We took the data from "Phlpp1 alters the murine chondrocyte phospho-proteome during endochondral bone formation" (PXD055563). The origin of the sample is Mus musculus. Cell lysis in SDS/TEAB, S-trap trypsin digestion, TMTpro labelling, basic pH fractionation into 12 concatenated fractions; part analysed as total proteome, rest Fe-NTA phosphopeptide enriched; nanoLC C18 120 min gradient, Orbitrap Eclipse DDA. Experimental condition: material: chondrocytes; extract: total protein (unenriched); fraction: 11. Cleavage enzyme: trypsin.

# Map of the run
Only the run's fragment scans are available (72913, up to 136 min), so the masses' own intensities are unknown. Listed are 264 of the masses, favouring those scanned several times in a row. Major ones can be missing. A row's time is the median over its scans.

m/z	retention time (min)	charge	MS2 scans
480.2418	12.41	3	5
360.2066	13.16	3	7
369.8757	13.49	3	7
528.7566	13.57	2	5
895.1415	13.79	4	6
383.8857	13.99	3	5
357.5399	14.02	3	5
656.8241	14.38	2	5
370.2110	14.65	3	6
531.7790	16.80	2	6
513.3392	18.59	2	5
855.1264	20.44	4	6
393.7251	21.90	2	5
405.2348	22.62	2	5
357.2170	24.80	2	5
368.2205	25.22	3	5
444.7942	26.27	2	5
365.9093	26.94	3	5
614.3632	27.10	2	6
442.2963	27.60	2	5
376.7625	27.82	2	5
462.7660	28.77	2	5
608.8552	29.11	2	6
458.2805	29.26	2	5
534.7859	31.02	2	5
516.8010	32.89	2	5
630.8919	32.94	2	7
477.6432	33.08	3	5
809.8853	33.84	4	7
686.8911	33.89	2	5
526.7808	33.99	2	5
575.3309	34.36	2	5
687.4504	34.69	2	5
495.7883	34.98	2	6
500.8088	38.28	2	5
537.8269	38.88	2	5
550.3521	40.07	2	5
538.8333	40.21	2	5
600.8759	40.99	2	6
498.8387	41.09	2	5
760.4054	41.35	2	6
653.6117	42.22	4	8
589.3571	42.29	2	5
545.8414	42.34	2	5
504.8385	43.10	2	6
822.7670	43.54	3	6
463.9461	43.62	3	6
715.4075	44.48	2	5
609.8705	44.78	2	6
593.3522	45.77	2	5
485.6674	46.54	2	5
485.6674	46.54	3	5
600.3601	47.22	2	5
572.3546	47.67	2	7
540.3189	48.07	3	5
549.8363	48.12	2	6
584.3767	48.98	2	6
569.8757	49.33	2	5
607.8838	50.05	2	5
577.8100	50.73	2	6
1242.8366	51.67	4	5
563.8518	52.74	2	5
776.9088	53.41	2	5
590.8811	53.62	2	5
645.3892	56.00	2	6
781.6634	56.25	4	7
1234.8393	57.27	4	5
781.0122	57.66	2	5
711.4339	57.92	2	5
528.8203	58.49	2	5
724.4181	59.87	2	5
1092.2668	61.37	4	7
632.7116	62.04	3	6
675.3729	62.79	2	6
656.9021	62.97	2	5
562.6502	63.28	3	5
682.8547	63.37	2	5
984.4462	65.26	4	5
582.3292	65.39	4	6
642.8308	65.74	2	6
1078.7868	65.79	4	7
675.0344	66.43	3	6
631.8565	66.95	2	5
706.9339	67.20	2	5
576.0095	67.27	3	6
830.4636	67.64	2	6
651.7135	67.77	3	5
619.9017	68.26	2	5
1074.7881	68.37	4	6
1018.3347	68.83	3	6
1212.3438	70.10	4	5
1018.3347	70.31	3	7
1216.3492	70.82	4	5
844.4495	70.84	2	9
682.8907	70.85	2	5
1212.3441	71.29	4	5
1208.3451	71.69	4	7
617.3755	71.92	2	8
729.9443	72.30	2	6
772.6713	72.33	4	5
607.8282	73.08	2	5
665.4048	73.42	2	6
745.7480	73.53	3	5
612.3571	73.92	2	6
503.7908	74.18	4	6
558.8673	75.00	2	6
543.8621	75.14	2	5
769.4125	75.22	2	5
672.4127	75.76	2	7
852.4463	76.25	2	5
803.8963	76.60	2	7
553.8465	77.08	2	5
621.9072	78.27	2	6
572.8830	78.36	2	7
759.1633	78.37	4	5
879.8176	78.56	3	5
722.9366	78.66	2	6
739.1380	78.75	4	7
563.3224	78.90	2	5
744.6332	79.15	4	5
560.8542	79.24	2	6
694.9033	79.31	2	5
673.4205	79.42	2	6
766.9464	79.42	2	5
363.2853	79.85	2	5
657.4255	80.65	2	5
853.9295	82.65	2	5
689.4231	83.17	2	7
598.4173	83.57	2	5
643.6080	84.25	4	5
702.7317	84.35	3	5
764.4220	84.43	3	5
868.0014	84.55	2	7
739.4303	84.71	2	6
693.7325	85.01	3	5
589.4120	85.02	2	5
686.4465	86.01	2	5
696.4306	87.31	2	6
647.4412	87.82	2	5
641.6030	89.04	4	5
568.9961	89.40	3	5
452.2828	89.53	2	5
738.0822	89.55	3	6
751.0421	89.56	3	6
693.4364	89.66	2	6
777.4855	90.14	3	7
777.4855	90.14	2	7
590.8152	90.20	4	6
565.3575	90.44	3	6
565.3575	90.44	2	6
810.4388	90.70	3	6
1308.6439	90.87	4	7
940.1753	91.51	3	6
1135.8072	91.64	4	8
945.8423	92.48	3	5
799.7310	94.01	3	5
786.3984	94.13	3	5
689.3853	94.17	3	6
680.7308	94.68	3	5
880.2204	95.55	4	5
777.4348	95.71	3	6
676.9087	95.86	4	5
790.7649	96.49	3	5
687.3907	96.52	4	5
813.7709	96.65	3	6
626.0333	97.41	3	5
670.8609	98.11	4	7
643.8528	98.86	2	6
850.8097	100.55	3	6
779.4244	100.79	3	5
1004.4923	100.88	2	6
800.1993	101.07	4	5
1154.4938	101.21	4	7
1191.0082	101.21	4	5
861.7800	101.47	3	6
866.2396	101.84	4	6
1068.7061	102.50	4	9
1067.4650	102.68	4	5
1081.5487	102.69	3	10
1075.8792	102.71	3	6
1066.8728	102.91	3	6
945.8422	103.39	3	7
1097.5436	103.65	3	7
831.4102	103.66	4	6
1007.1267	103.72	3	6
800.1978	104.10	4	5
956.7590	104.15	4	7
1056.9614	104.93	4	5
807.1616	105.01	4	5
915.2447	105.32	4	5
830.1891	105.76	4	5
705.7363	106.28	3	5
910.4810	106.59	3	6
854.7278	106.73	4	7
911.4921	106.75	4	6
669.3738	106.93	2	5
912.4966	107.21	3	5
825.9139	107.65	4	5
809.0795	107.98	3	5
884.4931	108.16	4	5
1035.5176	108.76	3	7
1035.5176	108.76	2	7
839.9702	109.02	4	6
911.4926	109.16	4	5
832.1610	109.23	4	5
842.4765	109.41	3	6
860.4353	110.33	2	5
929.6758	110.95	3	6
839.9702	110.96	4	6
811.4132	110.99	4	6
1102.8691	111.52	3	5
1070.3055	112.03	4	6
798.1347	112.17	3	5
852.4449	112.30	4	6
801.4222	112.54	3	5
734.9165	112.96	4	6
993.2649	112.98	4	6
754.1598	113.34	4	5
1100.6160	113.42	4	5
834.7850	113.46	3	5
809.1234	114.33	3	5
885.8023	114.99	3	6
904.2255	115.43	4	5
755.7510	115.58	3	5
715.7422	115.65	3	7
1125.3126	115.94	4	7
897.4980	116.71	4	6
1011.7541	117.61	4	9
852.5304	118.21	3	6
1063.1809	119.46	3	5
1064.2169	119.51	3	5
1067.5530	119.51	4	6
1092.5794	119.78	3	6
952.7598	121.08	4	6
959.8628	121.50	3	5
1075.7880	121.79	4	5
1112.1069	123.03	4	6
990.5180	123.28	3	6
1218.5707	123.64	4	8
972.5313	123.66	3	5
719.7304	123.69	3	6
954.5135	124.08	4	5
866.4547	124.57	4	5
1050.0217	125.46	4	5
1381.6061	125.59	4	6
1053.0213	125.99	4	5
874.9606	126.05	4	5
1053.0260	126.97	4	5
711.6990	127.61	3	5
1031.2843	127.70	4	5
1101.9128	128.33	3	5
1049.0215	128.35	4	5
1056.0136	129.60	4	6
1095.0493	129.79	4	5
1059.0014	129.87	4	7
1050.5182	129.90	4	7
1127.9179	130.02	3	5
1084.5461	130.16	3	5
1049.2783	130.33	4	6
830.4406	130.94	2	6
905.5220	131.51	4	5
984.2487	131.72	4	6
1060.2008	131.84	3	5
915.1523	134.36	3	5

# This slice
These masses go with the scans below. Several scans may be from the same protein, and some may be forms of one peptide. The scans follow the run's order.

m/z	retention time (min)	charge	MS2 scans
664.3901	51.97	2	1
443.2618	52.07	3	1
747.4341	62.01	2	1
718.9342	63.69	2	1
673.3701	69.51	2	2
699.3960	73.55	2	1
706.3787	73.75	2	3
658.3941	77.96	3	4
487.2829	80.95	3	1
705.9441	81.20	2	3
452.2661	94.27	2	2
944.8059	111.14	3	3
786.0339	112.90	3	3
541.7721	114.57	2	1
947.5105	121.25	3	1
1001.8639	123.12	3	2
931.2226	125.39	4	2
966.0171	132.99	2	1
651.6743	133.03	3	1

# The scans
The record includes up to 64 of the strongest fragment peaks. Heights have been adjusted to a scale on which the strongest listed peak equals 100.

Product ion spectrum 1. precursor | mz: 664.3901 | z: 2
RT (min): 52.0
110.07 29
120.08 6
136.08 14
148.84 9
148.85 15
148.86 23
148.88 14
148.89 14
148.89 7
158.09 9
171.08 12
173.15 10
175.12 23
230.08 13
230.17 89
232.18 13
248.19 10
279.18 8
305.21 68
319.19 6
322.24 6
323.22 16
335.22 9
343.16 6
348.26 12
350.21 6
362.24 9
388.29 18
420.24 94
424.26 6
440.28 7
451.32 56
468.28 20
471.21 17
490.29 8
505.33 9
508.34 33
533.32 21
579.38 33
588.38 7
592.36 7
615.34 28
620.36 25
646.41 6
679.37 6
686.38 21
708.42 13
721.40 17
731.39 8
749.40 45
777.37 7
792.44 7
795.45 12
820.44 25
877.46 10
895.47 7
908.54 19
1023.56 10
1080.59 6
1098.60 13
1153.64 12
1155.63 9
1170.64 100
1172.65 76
Interpreted peaks: y1 +K[TMTpro] (451.32), y2 +G (508.34), y3 +A (579.38), y4 +E (708.42), y5 +S (795.45), y6 +L (908.54), b1 +[TMTpro]-D (420.24), b2 +L (533.32), b3 +S (620.36), b4 +E (749.40), b5 +A (820.44), b6 +G (877.46), b4-H2O (731.39), a2 (505.33), a3 (592.36), a4 (721.40), a5 (792.44), cleaved tag (305.21)
Sequence: [TMTpro]-DLSEAGK[TMTpro]
Conf.: 99%
Source protein: IQ motif and SEC7 domain-containing protein 1 (Iqsec1, Q8R0S2)

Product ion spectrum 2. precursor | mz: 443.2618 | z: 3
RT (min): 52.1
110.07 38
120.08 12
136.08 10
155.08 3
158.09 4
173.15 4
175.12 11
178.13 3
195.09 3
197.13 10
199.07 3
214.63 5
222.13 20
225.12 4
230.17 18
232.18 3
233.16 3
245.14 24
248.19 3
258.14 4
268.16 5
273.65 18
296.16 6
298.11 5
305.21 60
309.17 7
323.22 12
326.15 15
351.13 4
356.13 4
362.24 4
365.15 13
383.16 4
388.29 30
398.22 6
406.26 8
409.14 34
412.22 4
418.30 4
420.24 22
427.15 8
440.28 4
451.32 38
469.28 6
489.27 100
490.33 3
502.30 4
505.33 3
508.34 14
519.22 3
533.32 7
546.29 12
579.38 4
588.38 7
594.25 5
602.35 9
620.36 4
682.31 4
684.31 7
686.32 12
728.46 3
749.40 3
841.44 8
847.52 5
The same neutral mass as scan 1, in a different charge state and at about the same time. The peaks in common include scan 1's b1, b2, b3, b4, y1, y2 and y3.
Interpreted peaks: y1 +K[TMTpro] (451.32), y2 +G (508.34), y3 +A (579.38), b1 +[TMTpro]-D (420.24), b2 +L (533.32), b3 +S (620.36), b4 +E (749.40), y2-H2O (490.33), b3-H2O (602.35), a2 (505.33), cleaved tag (305.21)
Sequence: [TMTpro]-DLSEAGK[TMTpro]
Conf.: 90%
Source protein: IQ motif and SEC7 domain-containing protein 1 (Iqsec1, Q8R0S2)

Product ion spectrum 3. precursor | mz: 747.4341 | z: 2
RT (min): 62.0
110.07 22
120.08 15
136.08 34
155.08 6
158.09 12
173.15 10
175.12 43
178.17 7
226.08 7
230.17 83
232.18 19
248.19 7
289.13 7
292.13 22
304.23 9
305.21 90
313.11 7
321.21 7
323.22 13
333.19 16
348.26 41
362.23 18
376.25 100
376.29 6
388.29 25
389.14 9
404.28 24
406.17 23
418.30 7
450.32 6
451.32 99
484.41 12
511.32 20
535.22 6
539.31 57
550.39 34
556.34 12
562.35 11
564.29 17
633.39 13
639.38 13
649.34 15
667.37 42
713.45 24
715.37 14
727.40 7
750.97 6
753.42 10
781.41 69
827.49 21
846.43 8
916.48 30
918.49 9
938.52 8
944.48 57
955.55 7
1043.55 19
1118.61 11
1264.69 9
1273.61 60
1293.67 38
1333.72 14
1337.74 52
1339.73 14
Interpreted peaks: y1 +K[TMTpro] (451.32), y2 +V (550.39), y3 +Y (713.45), y4 +N (827.49), y5 +Q (955.55), y6 +Y (1118.61), b1 +[TMTpro]-A (376.25), b2 +Y (539.31), b3 +Q (667.37), b4 +N (781.41), b5 +Y (944.48), b6 +V (1043.55), y5-NH3 (938.52), a1 (348.26), a2 (511.32), a3 (639.38), a4 (753.42), a5 (916.48), int. YQ (292.13), int. YQN (406.17), imm Y (136.08), cleaved tag (305.21)
Sequence: [TMTpro]-AYQNYVK[TMTpro]
Conf.: 99%
Source protein: Neprilysin (Mme, Q61391)

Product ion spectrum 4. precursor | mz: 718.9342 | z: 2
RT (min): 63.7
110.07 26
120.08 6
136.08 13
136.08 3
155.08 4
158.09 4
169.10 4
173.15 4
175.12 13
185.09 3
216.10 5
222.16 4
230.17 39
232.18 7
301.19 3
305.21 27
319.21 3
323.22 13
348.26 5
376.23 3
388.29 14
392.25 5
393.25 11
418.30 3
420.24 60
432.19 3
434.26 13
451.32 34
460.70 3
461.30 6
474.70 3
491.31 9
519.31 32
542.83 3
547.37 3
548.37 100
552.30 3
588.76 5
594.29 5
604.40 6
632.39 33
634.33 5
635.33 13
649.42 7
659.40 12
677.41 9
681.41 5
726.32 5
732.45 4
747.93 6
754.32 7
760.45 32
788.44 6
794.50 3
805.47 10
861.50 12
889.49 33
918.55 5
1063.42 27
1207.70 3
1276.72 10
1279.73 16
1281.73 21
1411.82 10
Interpreted peaks: y1 +K[TMTpro] (451.32), y2 +P (548.37), y3 +E (677.41), y4 +Q (805.47), y5 +L (918.55), b1 +[TMTpro]-D (420.24), b2 +V (519.31), b3 +L (632.39), b4 +Q (760.45), b5 +E (889.49), y3-H2O (659.40), y4-NH3 (788.44), a1 (392.25), a2 (491.31), a3 (604.40), a4 (732.45), a5 (861.50), cleaved tag (305.21)
Sequence: [TMTpro]-DVLQEPK[TMTpro]
Conf.: 99%
Source protein: Neprilysin (Mme, Q61391)

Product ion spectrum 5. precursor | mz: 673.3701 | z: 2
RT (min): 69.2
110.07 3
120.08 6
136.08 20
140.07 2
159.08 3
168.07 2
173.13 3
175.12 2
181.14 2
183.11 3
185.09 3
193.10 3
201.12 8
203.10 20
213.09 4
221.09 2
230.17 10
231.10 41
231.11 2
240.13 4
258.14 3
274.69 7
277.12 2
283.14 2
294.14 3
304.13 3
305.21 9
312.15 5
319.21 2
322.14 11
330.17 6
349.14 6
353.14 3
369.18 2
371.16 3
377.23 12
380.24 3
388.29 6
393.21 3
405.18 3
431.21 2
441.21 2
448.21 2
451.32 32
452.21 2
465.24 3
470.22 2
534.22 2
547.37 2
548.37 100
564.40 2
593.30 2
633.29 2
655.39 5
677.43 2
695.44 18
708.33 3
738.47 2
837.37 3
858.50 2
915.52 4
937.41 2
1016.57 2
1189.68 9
Interpreted peaks: y1 +K[TMTpro] (451.32), y2 +P (548.37), y3 +F (695.44), y4 +Y (858.50), y5 +G (915.52), y6 +T (1016.57), b2 +TE (231.10), b3 +V (330.17), b4 +T (431.21), y3-H2O (677.43), b2-H2O (213.09), b3-H2O (312.15), b5-H2O (470.22), b6-H2O (633.29), a2 (203.10), int. TG (159.08), int. VT-CO (173.13), int. VT-H2O (183.11), int. GY-CO (193.10), int. VT (201.12), int. GY (221.09), int. VTG-H2O (240.13), int. VTG (258.14), int. TGY-H2O (304.13), int. TGY (322.14), imm F (120.08), imm Y (136.08), cleaved tag (305.21)
Sequence: TEVTGYFPK[TMTpro]
Conf.: 99%
Source protein: Lysosomal alpha-glucosidase (Gaa, P70699)

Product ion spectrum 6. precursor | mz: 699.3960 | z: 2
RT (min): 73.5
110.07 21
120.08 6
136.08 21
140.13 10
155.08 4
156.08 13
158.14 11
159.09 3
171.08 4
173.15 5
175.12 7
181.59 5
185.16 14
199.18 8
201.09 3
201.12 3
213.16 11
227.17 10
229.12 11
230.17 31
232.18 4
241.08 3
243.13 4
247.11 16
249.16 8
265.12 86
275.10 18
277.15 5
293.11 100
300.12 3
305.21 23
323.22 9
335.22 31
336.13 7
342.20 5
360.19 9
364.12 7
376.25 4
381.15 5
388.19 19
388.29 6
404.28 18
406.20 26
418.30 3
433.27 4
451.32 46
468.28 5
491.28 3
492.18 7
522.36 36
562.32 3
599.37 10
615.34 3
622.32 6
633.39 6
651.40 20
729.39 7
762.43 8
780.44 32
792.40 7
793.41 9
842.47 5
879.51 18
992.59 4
Interpreted peaks: y1 +K[TMTpro] (451.32), y2 +A (522.36), y3 +E (651.40), y4 +E (780.44), y5 +V (879.51), y6 +L (992.59), b2 +EY (293.11), b3 +I (406.20), y3-H2O (633.39), y4-H2O (762.43), b2-H2O (275.10), b3-H2O (388.19), b6-H2O (729.39), a2 (265.12), int. LV-CO (185.16), int. IL-CO (199.18), int. EA (201.09), int. VE-CO (201.12), int. LV (213.16), int. IL (227.17), int. VE (229.12), int. YI-CO (249.16), int. YI (277.15), int. LVE (342.20), imm Y (136.08), cleaved tag (305.21)
Sequence: EYILVEEAK[TMTpro]
Conf.: 99%
Source protein: Prolyl 4-hydroxylase subunit alpha-2 (P4ha2, Q60716)

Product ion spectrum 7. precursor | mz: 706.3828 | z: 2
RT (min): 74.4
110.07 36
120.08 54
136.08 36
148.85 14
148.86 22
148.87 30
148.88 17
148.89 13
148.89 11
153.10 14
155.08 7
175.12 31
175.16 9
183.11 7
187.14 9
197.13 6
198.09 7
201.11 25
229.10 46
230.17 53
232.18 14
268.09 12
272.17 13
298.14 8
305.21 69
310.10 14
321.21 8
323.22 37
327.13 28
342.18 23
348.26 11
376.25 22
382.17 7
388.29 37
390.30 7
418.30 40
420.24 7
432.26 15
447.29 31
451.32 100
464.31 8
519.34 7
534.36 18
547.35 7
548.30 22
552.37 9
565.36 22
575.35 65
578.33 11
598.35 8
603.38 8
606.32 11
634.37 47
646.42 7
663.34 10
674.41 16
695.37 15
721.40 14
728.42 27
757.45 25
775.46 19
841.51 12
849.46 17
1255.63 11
Interpreted peaks: y1 +K[TMTpro] (451.32), y2 +N (565.36), y3 +Y (728.42), y4 +L (841.51), b3 +NDP (327.13), y2-H2O (547.35), b3-NH3 (310.10), imm Y (136.08), cleaved tag (305.21)
Sequence: NDPMLLYNK[TMTpro]
Conf.: 99%
Source protein: Neprilysin (Mme, Q61391)

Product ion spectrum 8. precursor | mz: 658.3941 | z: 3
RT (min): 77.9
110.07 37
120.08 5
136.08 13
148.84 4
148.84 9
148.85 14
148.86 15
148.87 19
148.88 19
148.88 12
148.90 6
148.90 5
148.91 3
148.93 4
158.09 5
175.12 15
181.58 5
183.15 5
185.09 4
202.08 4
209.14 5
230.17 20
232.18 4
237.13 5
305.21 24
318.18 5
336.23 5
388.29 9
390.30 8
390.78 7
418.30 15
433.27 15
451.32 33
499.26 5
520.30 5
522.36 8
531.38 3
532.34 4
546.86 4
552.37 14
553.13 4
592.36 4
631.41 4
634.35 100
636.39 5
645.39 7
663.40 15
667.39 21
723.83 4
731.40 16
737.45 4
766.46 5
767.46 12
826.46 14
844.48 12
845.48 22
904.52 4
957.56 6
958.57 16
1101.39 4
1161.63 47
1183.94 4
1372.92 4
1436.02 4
Interpreted peaks: y1 +K[TMTpro] (451.32), y2 +T (552.37), y3 +D (667.39), y4 +V (766.46), b1 +[TMTpro]-Q (433.27), b2 +S (520.30), b3 +N (634.35), b4 +P (731.40), b5 +L (844.48), b6 +L (957.56), imm H (110.07), cleaved tag (305.21)
Sequence: [TMTpro]-QSNPLLIHVDTK[TMTpro]
Conf.: 99%
Source protein: Prolyl endopeptidase (Prep, Q9QUR6)

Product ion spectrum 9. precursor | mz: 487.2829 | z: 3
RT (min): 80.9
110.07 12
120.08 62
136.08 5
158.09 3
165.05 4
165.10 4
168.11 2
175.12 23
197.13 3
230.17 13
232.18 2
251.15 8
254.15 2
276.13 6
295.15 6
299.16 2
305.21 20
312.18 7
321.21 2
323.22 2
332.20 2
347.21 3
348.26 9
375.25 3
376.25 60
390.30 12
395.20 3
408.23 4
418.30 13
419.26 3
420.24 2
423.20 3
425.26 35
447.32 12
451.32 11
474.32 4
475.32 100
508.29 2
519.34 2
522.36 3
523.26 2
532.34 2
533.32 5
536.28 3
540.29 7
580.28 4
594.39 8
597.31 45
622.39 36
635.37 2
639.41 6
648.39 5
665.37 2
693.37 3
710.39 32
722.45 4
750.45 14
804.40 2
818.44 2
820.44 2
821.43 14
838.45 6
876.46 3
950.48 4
Interpreted peaks: y1 +R (175.12), y2 +H (312.18), y3 +L (425.26), y4 +D (540.29), y5 +G (597.31), y5^2 (299.16), y6 +L (710.39), y7 +Q (838.45), b1 +[TMTpro]-A (376.25), b2 +V (475.32), b3 +F (622.39), b4 +Q (750.45), y1-NH3 (158.09), y2-NH3 (295.15), y3-NH3 (408.23), y4-NH3 (523.26), y5-NH3 (580.28), y6-NH3 (693.37), y7-H2O (820.44), y7-NH3 (821.43), a1 (348.26), a2 (447.32), a3 (594.39), a4 (722.45), int. FQ (276.13), int. GDLH (423.20), imm H (110.07), imm F (120.08), cleaved tag (305.21)
Sequence: [TMTpro]-AVFQLGDLHR
Conf.: 99%
Source protein: Prolyl 4-hydroxylase subunit alpha-2 (P4ha2, Q60716)

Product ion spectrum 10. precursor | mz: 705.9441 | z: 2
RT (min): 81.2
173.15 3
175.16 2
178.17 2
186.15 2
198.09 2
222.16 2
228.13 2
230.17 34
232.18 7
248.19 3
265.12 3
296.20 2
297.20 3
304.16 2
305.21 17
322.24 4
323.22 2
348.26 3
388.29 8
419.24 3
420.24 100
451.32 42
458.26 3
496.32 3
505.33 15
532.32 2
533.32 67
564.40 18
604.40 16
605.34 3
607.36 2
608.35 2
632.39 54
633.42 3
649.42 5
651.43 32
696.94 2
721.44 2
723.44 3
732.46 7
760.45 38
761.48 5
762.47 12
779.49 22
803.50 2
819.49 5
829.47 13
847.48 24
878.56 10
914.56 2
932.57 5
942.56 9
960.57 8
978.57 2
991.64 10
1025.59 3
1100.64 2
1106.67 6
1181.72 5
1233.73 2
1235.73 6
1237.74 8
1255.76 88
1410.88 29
Interpreted peaks: y1 +K[TMTpro] (451.32), y2 +L (564.40), y3 +S (651.43), y4 +Q (779.49), y5 +V (878.56), y6 +L (991.64), b1 +[TMTpro]-D (420.24), b2 +L (533.32), b3 +V (632.39), b4 +Q (760.45), b5 +S (847.48), b6 +L (960.57), y3-H2O (633.42), y4-H2O (761.48), y4-NH3 (762.47), b5-H2O (829.47), b6-H2O (942.56), a2 (505.33), a3 (604.40), a4 (732.46), a5 (819.49), a6 (932.57), precursor-H2O^2 (696.94), precursor (1410.88), int. VQ (228.13), cleaved tag (305.21)
Sequence: [TMTpro]-DLVQSLK[TMTpro]
Conf.: 99%
Source protein: Prolyl 4-hydroxylase subunit alpha-2 (P4ha2, Q60716) (or a close relative)

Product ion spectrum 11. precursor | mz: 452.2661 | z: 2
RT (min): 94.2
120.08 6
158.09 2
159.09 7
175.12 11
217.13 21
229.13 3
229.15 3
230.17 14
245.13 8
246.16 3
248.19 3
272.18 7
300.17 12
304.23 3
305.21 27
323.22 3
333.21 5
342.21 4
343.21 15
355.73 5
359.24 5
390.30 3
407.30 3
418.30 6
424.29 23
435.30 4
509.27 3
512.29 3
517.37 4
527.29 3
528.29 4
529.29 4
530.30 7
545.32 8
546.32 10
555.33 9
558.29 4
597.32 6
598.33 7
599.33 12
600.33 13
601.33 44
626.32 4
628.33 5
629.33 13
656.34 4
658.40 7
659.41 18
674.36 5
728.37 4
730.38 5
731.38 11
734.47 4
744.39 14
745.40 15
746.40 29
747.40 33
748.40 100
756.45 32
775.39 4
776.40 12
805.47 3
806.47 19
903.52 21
Interpreted peaks: none made
Sequence: not identified

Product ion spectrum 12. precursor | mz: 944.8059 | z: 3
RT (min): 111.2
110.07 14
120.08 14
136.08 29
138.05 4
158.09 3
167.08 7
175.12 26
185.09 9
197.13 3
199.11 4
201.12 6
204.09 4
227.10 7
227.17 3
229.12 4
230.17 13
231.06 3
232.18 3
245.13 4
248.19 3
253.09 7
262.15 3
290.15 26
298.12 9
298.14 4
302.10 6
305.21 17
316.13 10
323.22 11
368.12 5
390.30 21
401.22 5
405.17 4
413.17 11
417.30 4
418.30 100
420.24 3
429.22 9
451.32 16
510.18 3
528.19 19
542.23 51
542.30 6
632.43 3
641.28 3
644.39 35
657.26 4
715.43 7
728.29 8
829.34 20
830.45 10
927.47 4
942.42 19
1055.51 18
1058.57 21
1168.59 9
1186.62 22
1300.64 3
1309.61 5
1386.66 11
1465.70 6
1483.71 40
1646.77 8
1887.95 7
Interpreted peaks: y1 +R (175.12), y2 +D (290.15), y3 +D (405.17), y4 +H (542.23), y5 +D (657.26), y6 +A (728.29), y7 +T (829.34), y8 +L (942.42), y9 +L (1055.51), y10 +L (1168.59), y12 +SM (1386.66), y13 +P (1483.71), y14 +Y (1646.77), b1 +[TMTpro]-L (418.30), b3 +PE (644.39), b4 +A (715.43), b5 +D (830.45), b7 +DI (1058.57), b8 +Q (1186.62), y1-NH3 (158.09), y13-H2O (1465.70), b6-H2O (927.47), a1 (390.30), int. PS-H2O (167.08), int. PS (185.09), int. PE-CO (199.11), int. DI-CO (201.12), int. PE (227.10), int. LL (227.17), int. DI (229.12), int. DD (231.06), int. ML (245.13), int. DH (253.09), int. PSM-H2O (298.12), int. PEA (298.14), int. ADD (302.10), int. PSM (316.13), int. DHD (368.12), int. PEAD (413.17), int. PSML (429.22), int. PEADD (528.19), int. PSMLL (542.30), int. PEADDI (641.28), imm H (110.07), imm Y (136.08), cleaved tag (305.21)
Sequence: [TMTpro]-LPEADDIQYPSMLLLTADHDDR
Conf.: 99%
Source protein: Prolyl endopeptidase (Prep, Q9QUR6)

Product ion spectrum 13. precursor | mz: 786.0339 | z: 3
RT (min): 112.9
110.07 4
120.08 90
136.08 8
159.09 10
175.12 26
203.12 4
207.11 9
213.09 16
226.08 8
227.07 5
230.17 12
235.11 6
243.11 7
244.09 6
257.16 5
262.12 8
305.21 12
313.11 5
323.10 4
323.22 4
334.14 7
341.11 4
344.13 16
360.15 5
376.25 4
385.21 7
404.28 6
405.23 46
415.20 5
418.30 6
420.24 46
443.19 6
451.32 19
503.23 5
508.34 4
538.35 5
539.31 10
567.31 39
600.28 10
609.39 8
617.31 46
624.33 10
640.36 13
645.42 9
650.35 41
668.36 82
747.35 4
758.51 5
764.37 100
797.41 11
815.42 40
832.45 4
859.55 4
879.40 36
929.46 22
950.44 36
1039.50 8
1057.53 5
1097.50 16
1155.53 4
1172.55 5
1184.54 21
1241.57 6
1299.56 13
Interpreted peaks: y1 +R (175.12), y3 +MV (405.23), y5 +PD (617.31), y6 +F (764.37), y7 +D (879.40), y8 +A (950.44), y9 +F (1097.50), y10 +S (1184.54), y11 +D (1299.56), b1 +[TMTpro]-D (420.24), b2 +F (567.31), b3 +T (668.36), b4 +F (815.42), b5 +N (929.46), b6 +Q (1057.53), b7 +D (1172.55), y2-NH3 (257.16), y4-NH3 (503.23), y5-NH3 (600.28), y6-NH3 (747.35), b3-H2O (650.35), b4-H2O (797.41), b7-NH3 (1155.53), b8-H2O (1241.57), a2 (539.31), a3 (640.36), int. SF-CO (207.11), int. PD (213.09), int. SF (235.11), int. NQ (243.11), int. QD (244.09), int. FN (262.12), int. FAD (334.14), int. PDM (344.13), int. DFP (360.15), int. PDMV (443.19), imm F (120.08), cleaved tag (305.21)
Sequence: [TMTpro]-DFTFNQDSFADFPDMVR
Conf.: 99%
Source protein: Lysosomal alpha-glucosidase (Gaa, P70699)
Looks chimeric with: [TMTpro]-VLQLTSWDEDAWASK[TMTpro] (3+, m/z 786.43): y1 (451.32), y2 (538.35), y3 (609.39), b3 (645.42), b4 (758.51), b5 (859.55)

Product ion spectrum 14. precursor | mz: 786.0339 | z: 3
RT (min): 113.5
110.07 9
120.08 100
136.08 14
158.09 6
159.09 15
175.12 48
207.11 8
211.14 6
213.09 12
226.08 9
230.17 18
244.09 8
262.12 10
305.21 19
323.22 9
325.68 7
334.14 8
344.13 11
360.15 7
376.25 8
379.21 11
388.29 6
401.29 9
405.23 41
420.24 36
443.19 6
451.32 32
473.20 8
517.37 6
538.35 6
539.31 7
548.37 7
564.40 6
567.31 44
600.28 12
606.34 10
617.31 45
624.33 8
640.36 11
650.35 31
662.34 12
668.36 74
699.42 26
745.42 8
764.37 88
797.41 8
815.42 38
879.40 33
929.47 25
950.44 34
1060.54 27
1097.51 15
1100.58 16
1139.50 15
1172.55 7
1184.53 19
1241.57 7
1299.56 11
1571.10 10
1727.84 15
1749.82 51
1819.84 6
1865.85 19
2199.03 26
The same precursor as scan 13. Recurring here: that scan's y3, y5, y6, y7, y8, y9, y10 and y11.
Interpreted peaks: y1 +R (175.12), y3 +MV (405.23), y5 +PD (617.31), y6 +F (764.37), y7 +D (879.40), y8 +A (950.44), y9 +F (1097.51), y10 +S (1184.53), y11 +D (1299.56), b1 +[TMTpro]-D (420.24), b2 +F (567.31), b3 +T (668.36), b4 +F (815.42), b5 +N (929.47), b7 +QD (1172.55), y1-NH3 (158.09), y5-NH3 (600.28), b3-H2O (650.35), b4-H2O (797.41), b8-H2O (1241.57), a2 (539.31), a3 (640.36), int. PD (213.09), int. QD (244.09), int. FN (262.12), int. FAD (334.14), int. PDM (344.13), int. DFP (360.15), int. PDMV (443.19), imm F (120.08), cleaved tag (305.21)
Sequence: [TMTpro]-DFTFNQDSFADFPDMVR
Conf.: 99%
Source protein: Lysosomal alpha-glucosidase (Gaa, P70699)

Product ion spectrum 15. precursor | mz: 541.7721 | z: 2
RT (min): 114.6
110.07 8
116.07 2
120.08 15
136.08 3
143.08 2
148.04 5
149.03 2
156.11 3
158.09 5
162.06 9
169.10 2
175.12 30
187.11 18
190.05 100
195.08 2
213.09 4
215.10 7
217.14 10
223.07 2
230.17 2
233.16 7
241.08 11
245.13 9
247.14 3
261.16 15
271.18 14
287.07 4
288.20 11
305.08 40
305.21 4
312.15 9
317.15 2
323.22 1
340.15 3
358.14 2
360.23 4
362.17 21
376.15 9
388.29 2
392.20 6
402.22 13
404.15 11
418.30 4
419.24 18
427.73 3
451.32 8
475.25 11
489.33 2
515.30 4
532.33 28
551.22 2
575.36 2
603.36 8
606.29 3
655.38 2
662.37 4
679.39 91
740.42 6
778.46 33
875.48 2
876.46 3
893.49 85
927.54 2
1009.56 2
Interpreted peaks: y1 +R (175.12), y2 +I (288.20), y3 +M (419.24), y4 +L (532.33), y5 +F (679.39), y6 +V (778.46), y7 +D (893.49), b1 +[Acetyl]-M[Oxidation] (190.05), b2 +D (305.08), b3 +V (404.15), b4 +F (551.22), y1-NH3 (158.09), y2-NH3 (271.18), y3-NH3 (402.22), y4-NH3 (515.30), y5-NH3 (662.37), y7-H2O (875.48), y7-NH3 (876.46), b2-CH4SO (241.08), b2-H2O (287.07), b3-CH4SO (340.15), a1 (162.06), a3 (376.15), int. DV-CO (187.11), int. DV (215.10), int. LM-CO (217.14), int. FL-CO (233.16), int. LM (245.13), int. VF (247.14), int. FL (261.16), int. VFL (360.23), int. DVF (362.17), int. FLM (392.20), int. DVFL (475.25), imm F (120.08)
Sequence: [Acetyl]-M[Oxidation]DVFLMIR
Conf.: 99%
Source protein: Elongin-B (Elob, P62869)

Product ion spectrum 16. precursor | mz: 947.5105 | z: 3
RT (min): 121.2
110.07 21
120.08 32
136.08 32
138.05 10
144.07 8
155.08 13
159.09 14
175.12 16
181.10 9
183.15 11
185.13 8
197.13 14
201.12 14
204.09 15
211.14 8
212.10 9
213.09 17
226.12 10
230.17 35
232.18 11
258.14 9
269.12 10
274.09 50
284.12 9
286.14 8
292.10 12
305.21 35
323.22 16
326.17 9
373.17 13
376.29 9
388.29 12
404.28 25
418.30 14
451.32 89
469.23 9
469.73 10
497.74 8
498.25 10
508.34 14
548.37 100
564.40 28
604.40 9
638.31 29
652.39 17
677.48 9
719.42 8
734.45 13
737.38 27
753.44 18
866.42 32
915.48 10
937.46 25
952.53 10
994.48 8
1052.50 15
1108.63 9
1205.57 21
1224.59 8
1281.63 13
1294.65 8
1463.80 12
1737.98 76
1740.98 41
Interpreted peaks: y1 +K[TMTpro] (451.32), y2 +P (548.37), y3 +W (734.45), y16^2 (952.53), b3 +[TMTpro]-MSD (638.31), b4 +V (737.38), b5 +E (866.42), b6 +A (937.46), b7 +G (994.48), b10-H2O (1205.57), int. DLG (286.14), int. PDL (326.17), imm F (120.08), imm W (159.09), cleaved tag (305.21)
Sequence: [TMTpro]-MSDVEAGGATVFPDLGAAIWPK[TMTpro]
Conf.: 90%
Source protein: Prolyl 4-hydroxylase subunit alpha-2 (P4ha2, Q60716)

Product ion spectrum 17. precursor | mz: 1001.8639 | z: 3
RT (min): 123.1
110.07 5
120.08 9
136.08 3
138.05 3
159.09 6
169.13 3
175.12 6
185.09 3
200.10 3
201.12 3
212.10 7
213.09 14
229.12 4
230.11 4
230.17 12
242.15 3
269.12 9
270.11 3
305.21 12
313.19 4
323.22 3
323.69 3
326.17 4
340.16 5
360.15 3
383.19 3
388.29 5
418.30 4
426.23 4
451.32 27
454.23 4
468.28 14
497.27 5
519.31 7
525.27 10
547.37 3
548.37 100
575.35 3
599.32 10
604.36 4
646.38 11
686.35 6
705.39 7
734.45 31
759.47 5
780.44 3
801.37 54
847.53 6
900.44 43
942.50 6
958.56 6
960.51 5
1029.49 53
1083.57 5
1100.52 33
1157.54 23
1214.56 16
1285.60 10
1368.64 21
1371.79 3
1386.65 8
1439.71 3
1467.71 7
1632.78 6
Relative to scan 16, this peptide measures about 163.06 Da heavier. Shared peaks include that scan's y1, y2 and y3. Shifted by that mass: that scan's b3 to 801.37 (b4 here), b4 to 900.44 (b5 here), b5 to 1029.49 (b6 here), b6 to 1100.52 (b7 here), b7 to 1157.54 (b8 here).
Interpreted peaks: y1 +K[TMTpro] (451.32), y2 +P (548.37), y3 +W (734.45), y4 +I (847.53), y10 (1371.79), b1 +[TMTpro]-Y (468.28), b2 +M (599.32), b3 +S (686.35), b4 +D (801.37), b5 +V (900.44), b6 +E (1029.49), b7 +A (1100.52), b8 +G (1157.54), b9 +G (1214.56), b10 +A (1285.60), b11 +T (1386.65), b13 +VF (1632.78), b11-H2O (1368.64), b12-H2O (1467.71), int. PD-CO (185.09), int. GAA (200.10), int. TV (201.12), int. GAT-H2O (212.10), int. PD (213.09), int. VE (229.12), int. GAT (230.11), int. LGA (242.15), int. LGAA (313.19), int. PDL (326.17), int. FPD (360.15), int. PDLG (383.19), int. PDLGA (454.23), int. PDLGAA (525.27), imm F (120.08), imm Y (136.08), imm W (159.09), cleaved tag (305.21)
Sequence: [TMTpro]-YMSDVEAGGATVFPDLGAAIWPK[TMTpro]
Conf.: 99%
Source protein: Prolyl 4-hydroxylase subunit alpha-2 (P4ha2, Q60716)

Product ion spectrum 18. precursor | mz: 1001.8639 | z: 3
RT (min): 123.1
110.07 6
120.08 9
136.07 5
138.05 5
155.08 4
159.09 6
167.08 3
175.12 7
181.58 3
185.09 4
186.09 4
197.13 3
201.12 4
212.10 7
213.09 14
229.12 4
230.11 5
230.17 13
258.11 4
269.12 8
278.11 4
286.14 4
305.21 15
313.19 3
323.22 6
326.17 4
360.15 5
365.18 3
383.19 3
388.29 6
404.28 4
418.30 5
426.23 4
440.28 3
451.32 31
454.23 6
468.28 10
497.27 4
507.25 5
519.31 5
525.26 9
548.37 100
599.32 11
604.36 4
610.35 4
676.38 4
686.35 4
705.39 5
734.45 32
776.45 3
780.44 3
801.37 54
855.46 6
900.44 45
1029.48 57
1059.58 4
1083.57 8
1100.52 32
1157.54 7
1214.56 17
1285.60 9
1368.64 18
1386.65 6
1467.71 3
Same precursor as scan 17 and at about the same time. Shared peaks include that scan's b7, b8, b9, b10, b11, y1, y2 and y3.
Interpreted peaks: y1 +K[TMTpro] (451.32), y2 +P (548.37), y3 +W (734.45), b1 +[TMTpro]-Y (468.28), b2 +M (599.32), b3 +S (686.35), b4 +D (801.37), b5 +V (900.44), b6 +E (1029.48), b7 +A (1100.52), b8 +G (1157.54), b9 +G (1214.56), b10 +A (1285.60), b11 +T (1386.65), b11-H2O (1368.64), b12-H2O (1467.71), a1 (440.28), int. PD-CO (185.09), int. AGG (186.09), int. TV (201.12), int. GAT-H2O (212.10), int. PD (213.09), int. VE (229.12), int. GAT (230.11), int. EAG (258.11), int. LGAA (313.19), int. PDL (326.17), int. FPD (360.15), int. PDLG (383.19), int. PDLGA (454.23), int. PDLGAA (525.26), imm F (120.08), imm Y (136.07), imm W (159.09), cleaved tag (305.21)
Sequence: [TMTpro]-YMSDVEAGGATVFPDLGAAIWPK[TMTpro]
Conf.: 99%
Source protein: Prolyl 4-hydroxylase subunit alpha-2 (P4ha2, Q60716)

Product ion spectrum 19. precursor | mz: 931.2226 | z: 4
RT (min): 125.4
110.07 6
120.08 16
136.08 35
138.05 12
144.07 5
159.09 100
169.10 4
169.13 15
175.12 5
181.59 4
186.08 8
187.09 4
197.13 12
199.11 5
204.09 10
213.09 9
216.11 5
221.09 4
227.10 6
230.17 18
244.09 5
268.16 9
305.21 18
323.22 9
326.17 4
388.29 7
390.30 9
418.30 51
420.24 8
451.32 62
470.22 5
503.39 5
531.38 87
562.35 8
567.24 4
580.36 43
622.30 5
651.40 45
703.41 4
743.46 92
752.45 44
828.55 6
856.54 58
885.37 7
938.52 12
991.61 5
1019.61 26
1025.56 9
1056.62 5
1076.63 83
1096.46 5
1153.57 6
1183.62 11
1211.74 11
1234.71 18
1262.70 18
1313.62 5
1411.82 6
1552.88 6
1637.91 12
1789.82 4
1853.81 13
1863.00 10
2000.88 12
Interpreted peaks: y1 +K[TMTpro] (451.32), y2 +E (580.36), y3 +A (651.40), y4 +T (752.45), y5 +W (938.52), y6 +S (1025.56), y8 +GT (1183.62), b1 +[TMTpro]-L (418.30), b2 +L (531.38), b4 +PD (743.46), b5 +I (856.54), b6 +Y (1019.61), b7 +G (1076.63), b8 +W (1262.70), y2-H2O (562.35), a1 (390.30), a2 (503.39), a5 (828.55), a6 (991.61), a8 (1234.71), int. PV-CO (169.13), int. PV (197.13), int. PD (213.09), int. YG (221.09), int. DQ (244.09), int. PVA (268.16), int. LPD (326.17), int. PVASD (470.22), imm Y (136.08), imm W (159.09), cleaved tag (305.21)
Sequence: [TMTpro]-LLPDIYGWPVASDNWDQTYGTSWTAEK[TMTpro]
Conf.: 99%
Source protein: Neprilysin (Mme, Q61391)

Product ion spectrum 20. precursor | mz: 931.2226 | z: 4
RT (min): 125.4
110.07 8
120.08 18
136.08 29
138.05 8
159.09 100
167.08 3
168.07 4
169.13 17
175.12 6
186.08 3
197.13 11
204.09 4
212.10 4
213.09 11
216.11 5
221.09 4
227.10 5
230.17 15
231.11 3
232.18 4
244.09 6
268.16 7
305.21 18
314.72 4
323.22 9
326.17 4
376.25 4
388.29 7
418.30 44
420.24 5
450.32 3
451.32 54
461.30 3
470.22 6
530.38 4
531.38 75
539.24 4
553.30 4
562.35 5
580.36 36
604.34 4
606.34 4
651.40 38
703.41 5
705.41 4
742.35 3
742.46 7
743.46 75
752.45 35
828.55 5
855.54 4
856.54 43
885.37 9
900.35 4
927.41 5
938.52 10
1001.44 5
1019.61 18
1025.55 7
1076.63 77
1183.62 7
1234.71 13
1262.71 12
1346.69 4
Same precursor as scan 19 and at about the same time. Shared peaks include scan 19's b8, y1, y2, y3, y4, y5, y6 and y8.
Interpreted peaks: y1 +K[TMTpro] (451.32), y2 +E (580.36), y3 +A (651.40), y4 +T (752.45), y5 +W (938.52), y6 +S (1025.55), y8 +GT (1183.62), y9 +Y (1346.69), b1 +[TMTpro]-L (418.30), b2 +L (531.38), b4 +PD (743.46), b5 +I (856.54), b6 +Y (1019.61), b7 +G (1076.63), b8 +W (1262.71), y2-H2O (562.35), a5 (828.55), a8 (1234.71), int. PV-CO (169.13), int. PV (197.13), int. PD (213.09), int. YG (221.09), int. DQ (244.09), int. PVA (268.16), int. LPD (326.17), int. PVASD (470.22), imm Y (136.08), imm W (159.09), cleaved tag (305.21)
Sequence: [TMTpro]-LLPDIYGWPVASDNWDQTYGTSWTAEK[TMTpro]
Conf.: 99%
Source protein: Neprilysin (Mme, Q61391)

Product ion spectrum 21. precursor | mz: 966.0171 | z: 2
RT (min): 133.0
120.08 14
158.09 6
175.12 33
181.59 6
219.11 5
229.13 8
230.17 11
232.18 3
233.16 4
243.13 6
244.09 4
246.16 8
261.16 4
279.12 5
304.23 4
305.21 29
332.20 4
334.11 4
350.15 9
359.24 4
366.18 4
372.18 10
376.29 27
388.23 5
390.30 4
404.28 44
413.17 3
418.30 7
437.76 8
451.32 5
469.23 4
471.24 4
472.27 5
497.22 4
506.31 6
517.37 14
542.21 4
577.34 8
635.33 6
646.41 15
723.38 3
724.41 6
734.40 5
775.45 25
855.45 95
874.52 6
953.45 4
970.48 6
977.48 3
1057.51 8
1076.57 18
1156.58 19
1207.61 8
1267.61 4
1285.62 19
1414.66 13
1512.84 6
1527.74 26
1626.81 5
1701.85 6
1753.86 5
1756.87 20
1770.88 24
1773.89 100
Interpreted peaks: y1 +R (175.12), y2 +A (246.16), y3 +I (359.24), y4 +F (506.31), y5 +A (577.34), y6 +F (724.41), y7 +M (855.45), y8 +D (970.48), y9 +S (1057.51), y10 +V (1156.58), y11 +E (1285.62), y12 +E (1414.66), y13 +I (1527.74), b1 +[TMTpro]-V (404.28), b2 +I (517.37), b3 +E (646.41), b4 +E (775.45), b5 +V (874.52), b7 +SD (1076.57), b8 +M (1207.61), y1-NH3 (158.09), y2-NH3 (229.13), y8-NH3 (953.45), y11-H2O (1267.61), a1 (376.29), int. FA (219.11), int. FI-CO (233.16), int. IE (243.13), int. FI (261.16), int. MF (279.12), int. AFI (332.20), int. SDM (334.11), int. MFA (350.15), int. FAF (366.18), int. IEE (372.18), int. IEEV (471.24), int. MFAF (497.22), imm F (120.08), cleaved tag (305.21)
Sequence: [TMTpro]-VIEEVSDMFAFIAR
Conf.: 99%
Source protein: Prolyl endopeptidase (Prep, Q9QUR6)

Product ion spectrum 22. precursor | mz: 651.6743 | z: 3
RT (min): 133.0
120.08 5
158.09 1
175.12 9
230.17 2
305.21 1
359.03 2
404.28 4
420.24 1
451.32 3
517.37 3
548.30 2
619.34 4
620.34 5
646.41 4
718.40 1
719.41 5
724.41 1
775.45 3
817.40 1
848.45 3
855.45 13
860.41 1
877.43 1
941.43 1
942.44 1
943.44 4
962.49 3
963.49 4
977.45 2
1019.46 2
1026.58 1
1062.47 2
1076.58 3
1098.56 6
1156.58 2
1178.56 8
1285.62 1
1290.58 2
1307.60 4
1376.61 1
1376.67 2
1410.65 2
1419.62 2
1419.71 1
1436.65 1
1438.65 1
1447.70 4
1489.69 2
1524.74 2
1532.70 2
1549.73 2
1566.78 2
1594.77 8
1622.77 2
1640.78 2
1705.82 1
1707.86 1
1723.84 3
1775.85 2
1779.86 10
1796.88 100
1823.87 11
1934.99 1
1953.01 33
Compared with scan 21, the neutral mass is about 21.98 Da heavier. Recurring here: that scan's b1, b2, b3, b4, y1, y6 and y7. Moved by the same mass: that scan's b7 to 1098.56, y10 to 1178.56, y11 to 1307.60, y12 to 1436.65, y13 to 1549.73.
Interpreted peaks: y1 +R (175.12), y6 (724.41), y7 +M (855.45), y10 +VSD[Cation:Na] (1178.56), y11 +E (1307.60), y12 +E (1436.65), y13 +I (1549.73), b1 +[TMTpro]-V (404.28), b2 +I (517.37), b3 +E (646.41), b4 +E (775.45), b7 +VSD[Cation:Na] (1098.56), b9 +MF (1376.67), b10 +A (1447.70), b11 +F (1594.77), b12 +I (1707.86), y1-NH3 (158.09), y9-NH3 (1062.47), y11-NH3 (1290.58), y12-NH3 (1419.62), y13-NH3 (1532.70), a10 (1419.71), a11 (1566.78), precursor (1953.01), imm F (120.08), cleaved tag (305.21)
Sequence: [TMTpro]-VIEEVSDMFAFIAR + a sodium ion in place of a proton (+21.982 Da) (site open)
Conf.: 90%
Source protein: Prolyl endopeptidase (Prep, Q9QUR6)

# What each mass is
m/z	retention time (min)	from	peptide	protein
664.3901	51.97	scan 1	[TMTpro]-DLSEAGK[TMTpro]	Iqsec1
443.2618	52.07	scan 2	[TMTpro]-DLSEAGK[TMTpro]	Iqsec1
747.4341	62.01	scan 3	[TMTpro]-AYQNYVK[TMTpro]	Mme
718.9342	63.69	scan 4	[TMTpro]-DVLQEPK[TMTpro]	Mme
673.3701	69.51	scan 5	TEVTGYFPK[TMTpro]	Gaa
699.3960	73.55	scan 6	EYILVEEAK[TMTpro]	P4ha2
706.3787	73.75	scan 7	NDPMLLYNK[TMTpro]	Mme
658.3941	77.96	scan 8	[TMTpro]-QSNPLLIHVDTK[TMTpro]	Prep
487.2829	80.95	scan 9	[TMTpro]-AVFQLGDLHR	P4ha2
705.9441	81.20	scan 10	[TMTpro]-DLVQSLK[TMTpro]	P4ha2 (or a close relative)
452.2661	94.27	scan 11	unknown	-
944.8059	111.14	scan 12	[TMTpro]-LPEADDIQYPSMLLLTADHDDR	Prep
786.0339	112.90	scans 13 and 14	[TMTpro]-DFTFNQDSFADFPDMVR	Gaa
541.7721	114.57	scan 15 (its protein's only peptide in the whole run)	[Acetyl]-M[Oxidation]DVFLMIR	Elob (rests on one peptide)
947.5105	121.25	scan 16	[TMTpro]-MSDVEAGGATVFPDLGAAIWPK[TMTpro]	P4ha2
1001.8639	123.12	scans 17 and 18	[TMTpro]-YMSDVEAGGATVFPDLGAAIWPK[TMTpro]	P4ha2
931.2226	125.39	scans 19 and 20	[TMTpro]-LLPDIYGWPVASDNWDQTYGTSWTAEK[TMTpro]	Mme
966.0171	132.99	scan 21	[TMTpro]-VIEEVSDMFAFIAR	Prep
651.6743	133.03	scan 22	[TMTpro]-VIEEVSDMFAFIAR with a sodium ion in place of a proton (+21.982 Da) (unlocalised)	Prep

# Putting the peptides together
- Scans 3, 4, 7, 19 and 20: 4 peptides of Neprilysin (Mme, Q61391). These scans cover residues 120-126, 160-186, 294-302 and 661-667 of its 750 residues.
- Scans 5, 13 and 14: 2 peptides of Lysosomal alpha-glucosidase (Gaa, P70699). These scans cover residues 413-429 and 761-769 of its 953 residues.
- Scans 6, 9, 10, 16, 17 and 18: 5 peptides of Prolyl 4-hydroxylase subunit alpha-2 (P4ha2, Q60716). These scans cover residues 41-56, 218-227 and 459-481 of its 537 residues. 1 of the peptides could also come from a close relative.
- Scans 8, 12, 21 and 22: 3 peptides of Prolyl endopeptidase (Prep, Q9QUR6). These scans cover residues 622-643, 666-677 and 689-702 of its 710 residues.